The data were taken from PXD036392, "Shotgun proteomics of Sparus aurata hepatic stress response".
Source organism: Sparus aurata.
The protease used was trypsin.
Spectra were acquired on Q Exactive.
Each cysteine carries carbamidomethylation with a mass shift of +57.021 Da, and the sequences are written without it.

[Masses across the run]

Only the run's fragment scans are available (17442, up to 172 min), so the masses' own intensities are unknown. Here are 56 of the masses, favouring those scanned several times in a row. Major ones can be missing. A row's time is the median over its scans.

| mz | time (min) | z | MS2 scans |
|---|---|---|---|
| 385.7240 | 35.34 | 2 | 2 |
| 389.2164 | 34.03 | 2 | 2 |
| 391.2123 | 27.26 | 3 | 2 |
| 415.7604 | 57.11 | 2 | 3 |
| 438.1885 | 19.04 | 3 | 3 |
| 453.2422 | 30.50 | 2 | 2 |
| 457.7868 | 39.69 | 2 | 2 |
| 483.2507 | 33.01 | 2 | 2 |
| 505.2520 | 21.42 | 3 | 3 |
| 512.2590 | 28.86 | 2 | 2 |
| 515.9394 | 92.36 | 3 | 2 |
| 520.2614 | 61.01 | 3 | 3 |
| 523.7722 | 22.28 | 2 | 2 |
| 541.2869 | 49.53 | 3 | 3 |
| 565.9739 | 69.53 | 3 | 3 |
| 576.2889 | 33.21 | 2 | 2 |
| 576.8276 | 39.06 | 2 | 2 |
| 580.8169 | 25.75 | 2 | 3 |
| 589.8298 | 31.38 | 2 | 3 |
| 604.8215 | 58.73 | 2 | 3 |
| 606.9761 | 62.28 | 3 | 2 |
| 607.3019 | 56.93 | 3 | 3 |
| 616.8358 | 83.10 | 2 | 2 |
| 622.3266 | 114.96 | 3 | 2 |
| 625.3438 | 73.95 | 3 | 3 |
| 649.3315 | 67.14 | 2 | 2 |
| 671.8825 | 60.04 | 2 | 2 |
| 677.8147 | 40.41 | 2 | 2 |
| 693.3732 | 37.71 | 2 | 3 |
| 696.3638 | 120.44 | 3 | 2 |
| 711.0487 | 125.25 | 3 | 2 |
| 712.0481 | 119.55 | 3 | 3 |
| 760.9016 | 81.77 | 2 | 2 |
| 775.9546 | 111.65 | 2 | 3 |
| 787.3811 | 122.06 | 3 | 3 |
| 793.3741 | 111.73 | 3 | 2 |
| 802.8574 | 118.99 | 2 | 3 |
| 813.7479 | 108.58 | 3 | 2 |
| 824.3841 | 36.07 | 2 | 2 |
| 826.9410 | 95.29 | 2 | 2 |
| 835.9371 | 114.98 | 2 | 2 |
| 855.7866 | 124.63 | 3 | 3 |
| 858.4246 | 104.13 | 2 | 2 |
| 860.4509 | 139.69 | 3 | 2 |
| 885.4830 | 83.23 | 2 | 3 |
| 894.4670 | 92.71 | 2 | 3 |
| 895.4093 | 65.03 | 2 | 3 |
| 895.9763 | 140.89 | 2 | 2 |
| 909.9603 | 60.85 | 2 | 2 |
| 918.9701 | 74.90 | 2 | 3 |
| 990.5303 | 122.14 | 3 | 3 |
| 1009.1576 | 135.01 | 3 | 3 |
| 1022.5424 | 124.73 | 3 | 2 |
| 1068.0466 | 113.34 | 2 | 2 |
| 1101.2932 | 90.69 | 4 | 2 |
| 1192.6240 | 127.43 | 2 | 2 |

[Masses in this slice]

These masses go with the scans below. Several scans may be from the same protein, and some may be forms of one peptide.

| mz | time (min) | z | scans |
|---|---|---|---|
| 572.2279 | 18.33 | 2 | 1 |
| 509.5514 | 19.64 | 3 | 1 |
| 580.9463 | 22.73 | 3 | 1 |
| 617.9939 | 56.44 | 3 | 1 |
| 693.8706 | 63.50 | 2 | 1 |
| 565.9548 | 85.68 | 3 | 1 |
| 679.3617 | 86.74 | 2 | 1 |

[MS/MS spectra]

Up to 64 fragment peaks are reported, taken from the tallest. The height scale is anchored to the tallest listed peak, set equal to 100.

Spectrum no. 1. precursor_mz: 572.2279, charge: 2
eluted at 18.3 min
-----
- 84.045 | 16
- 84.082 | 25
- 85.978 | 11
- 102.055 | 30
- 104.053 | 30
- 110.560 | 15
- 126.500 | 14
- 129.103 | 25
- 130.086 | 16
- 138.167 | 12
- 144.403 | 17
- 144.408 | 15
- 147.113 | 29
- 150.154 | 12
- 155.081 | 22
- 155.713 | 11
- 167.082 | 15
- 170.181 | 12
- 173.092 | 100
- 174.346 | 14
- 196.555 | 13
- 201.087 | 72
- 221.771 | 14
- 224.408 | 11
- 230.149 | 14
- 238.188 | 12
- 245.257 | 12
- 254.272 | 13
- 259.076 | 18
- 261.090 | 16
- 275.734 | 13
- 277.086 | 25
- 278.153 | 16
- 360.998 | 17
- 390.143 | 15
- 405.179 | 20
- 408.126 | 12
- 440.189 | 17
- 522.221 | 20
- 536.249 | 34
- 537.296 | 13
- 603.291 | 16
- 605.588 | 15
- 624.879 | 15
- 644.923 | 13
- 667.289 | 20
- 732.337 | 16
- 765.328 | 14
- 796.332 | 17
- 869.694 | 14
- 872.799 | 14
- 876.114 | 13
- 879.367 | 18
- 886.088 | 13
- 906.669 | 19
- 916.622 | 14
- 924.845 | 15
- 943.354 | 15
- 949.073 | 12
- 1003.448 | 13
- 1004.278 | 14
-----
Interpretation: AEM(+15.99)EMNQM(+15.99)K
Certainty: likely
Other candidates: AEM(+15.99)EM(+15.99)NQMK (long shot)
Same sequence; the site is what is uncertain.
Source protein: Carboxypeptidase A4 (CPA2, A0A671TW43)
Assigned peaks under the best match:
ion	m/z
imm E-H2O	84.045
imm K-NH3	84.082
imm E	102.055
imm M	104.053
y_1-H2O	129.103
y_1-NH3	130.086
y_1	147.113
a_2	173.092
b_2	201.087
y_2-CH4SO	230.149
internal-NQM(+15.99)	390.143
y_3-NH3	405.179
internal-M(+15.99)EM	408.126
y_4	536.249
y_5-CH4SO	603.291
y_5	667.289
y_6-CH4SO	732.337
y_6	796.332
y_7-CH4SO	879.367

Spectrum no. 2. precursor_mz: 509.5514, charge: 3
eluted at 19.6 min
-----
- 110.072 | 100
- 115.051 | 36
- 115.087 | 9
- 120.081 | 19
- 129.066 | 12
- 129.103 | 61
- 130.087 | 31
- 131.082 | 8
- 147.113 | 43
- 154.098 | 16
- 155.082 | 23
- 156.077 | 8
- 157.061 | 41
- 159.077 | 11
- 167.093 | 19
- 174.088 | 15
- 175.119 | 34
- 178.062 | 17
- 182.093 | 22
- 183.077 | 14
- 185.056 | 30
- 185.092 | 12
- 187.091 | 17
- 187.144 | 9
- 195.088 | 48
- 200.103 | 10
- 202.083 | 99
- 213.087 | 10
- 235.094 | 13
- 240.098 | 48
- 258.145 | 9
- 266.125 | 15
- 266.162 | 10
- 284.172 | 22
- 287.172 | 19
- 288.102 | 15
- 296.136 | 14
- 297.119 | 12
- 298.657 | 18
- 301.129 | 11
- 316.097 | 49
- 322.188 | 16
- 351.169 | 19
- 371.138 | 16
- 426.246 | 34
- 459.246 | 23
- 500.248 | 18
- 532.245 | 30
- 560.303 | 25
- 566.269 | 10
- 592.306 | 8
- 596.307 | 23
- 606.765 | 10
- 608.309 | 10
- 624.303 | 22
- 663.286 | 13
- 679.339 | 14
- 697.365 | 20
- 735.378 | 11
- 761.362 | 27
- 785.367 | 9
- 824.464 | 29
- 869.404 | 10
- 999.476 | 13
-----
Interpretation: SNMMSSQHSSVGM(+15.99)K
Certainty: very likely
Source protein: VAMP (vesicle-associated membrane protein)-associated protein B and C (VAPB, A0A671TZ46)
Assigned peaks:
ion	m/z
imm H	110.072
y_1-H2O	129.103
y_1-NH3	130.087
y_1	147.113
a_2	174.088
b_2-NH3	185.056
b_2	202.083
y_3-CH4SO	287.172
b_3-NH3	316.097
y_3	351.169
y_10-CH4SO++	500.248
y_10++	532.245
y_6-CH4SO	560.303
y_6	624.303
y_12++	663.286
y_7-CH4SO	697.365
y_7	761.362

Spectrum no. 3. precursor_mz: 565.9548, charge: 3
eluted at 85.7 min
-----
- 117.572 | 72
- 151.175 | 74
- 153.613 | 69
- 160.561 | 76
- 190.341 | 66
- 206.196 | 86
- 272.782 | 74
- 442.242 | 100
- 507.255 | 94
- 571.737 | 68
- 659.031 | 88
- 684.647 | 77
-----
Interpretation: unknown

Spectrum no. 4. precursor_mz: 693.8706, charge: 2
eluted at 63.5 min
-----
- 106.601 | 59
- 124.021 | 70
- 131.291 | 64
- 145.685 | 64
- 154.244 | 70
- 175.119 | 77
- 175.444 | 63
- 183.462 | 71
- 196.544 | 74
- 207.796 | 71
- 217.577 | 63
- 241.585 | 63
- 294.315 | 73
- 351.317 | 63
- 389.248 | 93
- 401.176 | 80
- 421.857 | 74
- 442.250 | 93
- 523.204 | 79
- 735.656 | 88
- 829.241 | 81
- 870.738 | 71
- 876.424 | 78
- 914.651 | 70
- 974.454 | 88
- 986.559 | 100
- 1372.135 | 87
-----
Interpretation: REDAGAVLADTLR
Certainty: very likely
Source protein: Hydroxyacid-oxoacid transhydrogenase, mitochondrial (ADHFE1, A0A671TVC4)
Assigned peaks:
ion	m/z
y_1	175.119
y_3	389.248
b_3	401.176
y_10	986.559

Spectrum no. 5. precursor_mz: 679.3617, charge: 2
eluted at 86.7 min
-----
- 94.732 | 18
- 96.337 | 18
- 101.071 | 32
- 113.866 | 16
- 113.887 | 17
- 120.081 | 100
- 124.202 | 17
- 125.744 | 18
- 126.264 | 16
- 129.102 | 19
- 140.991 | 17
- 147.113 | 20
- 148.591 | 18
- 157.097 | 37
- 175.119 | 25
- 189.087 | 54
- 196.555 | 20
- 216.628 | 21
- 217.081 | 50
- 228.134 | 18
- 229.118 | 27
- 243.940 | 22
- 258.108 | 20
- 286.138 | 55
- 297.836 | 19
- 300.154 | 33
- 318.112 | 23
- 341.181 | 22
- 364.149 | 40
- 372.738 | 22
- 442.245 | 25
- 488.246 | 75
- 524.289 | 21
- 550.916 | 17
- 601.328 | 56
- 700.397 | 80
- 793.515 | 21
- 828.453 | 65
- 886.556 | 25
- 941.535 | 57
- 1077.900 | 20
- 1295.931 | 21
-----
Interpretation: VGEMLQVLPSER
Certainty: near certain
Source protein: GOLD domain-containing protein (A0A671TRA8)
Assigned peaks:
ion	m/z
imm Q	101.071
a_2	129.102
b_2	157.097
y_1	175.119
b_3	286.138
internal-GEM	318.112
y_4	488.246
y_5	601.328
y_6	700.397
y_7	828.453
y_8	941.535

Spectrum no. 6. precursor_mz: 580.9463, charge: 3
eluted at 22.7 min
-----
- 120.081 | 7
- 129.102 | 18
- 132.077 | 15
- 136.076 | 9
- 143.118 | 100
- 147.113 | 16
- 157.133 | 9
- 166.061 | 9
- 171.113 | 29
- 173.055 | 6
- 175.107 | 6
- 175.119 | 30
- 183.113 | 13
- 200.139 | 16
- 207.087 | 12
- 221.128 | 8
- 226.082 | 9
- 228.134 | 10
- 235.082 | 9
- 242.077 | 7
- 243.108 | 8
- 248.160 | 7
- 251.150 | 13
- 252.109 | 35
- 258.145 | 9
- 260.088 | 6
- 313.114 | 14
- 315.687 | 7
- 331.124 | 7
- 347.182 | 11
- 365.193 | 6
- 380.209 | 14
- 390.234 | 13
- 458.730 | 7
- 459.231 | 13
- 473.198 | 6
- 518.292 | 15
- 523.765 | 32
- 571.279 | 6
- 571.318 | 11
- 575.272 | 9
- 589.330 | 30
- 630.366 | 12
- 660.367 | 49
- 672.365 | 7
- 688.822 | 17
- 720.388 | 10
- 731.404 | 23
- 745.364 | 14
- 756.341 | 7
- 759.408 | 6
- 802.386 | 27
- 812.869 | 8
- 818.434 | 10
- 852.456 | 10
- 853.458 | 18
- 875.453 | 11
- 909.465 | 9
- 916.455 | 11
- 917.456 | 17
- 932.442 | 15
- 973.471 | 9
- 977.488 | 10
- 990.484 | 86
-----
Interpretation: HNIGSADATDEGLRER
Certainty: very likely
Source protein: BCAS3 microtubule associated cell migration factor (BCAS3, A0A671VH73)
Assigned peaks:
ion	m/z
y_1	175.119
b_2-NH3	235.082
b_2	252.109
internal-IGS	258.145
y_5++	315.687
internal-GSAD	331.124
b_3-H2O	347.182
b_3	365.193
y_6++	380.209
y_9++	523.765
p-NH3+++	575.272
y_5	630.366
y_13++	688.822
y_14++	745.364
y_6	759.408
y_15++	802.386

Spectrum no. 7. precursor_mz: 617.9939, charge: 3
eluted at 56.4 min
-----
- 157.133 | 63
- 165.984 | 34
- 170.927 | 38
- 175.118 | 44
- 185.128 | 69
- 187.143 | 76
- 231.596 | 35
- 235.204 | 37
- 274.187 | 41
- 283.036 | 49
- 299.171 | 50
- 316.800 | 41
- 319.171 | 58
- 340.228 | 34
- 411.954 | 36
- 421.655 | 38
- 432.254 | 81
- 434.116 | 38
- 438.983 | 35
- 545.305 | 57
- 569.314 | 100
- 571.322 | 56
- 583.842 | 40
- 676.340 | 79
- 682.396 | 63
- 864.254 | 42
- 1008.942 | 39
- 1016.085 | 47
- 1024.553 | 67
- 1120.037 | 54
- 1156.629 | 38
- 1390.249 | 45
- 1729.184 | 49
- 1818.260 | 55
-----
Interpretation: LANATAANTNEVIHLSGR
Certainty: very likely
Source protein: Bifunctional protein GlmU-like (LOC115573760, A0A671WBG5)
Assigned peaks:
ion	m/z
a_2	157.133
y_1	175.118
b_2	185.128
b_3	299.171
y_3	319.171
y_4	432.254
y_5	569.314
y_6	682.396
y_9	1024.553

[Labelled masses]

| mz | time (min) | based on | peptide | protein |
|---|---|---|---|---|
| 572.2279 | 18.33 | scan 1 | AEM(+15.99)EMNQM(+15.99)K (site uncertain) | CPA2 |
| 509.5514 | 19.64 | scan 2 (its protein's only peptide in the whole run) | SNMMSSQHSSVGM(+15.99)K | VAPB (rests on one peptide) |
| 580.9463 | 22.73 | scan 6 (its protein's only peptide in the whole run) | HNIGSADATDEGLRER | BCAS3 (rests on one peptide) |
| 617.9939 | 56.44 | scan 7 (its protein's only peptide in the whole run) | LANATAANTNEVIHLSGR | Bifunctional protein GlmU-like (A0A671WBG5) (rests on one peptide) |
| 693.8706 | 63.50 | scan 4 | REDAGAVLADTLR | ADHFE1 |
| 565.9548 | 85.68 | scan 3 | unknown | - |
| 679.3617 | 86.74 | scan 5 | VGEMLQVLPSER | GOLD domain-containing protein (A0A671TRA8) |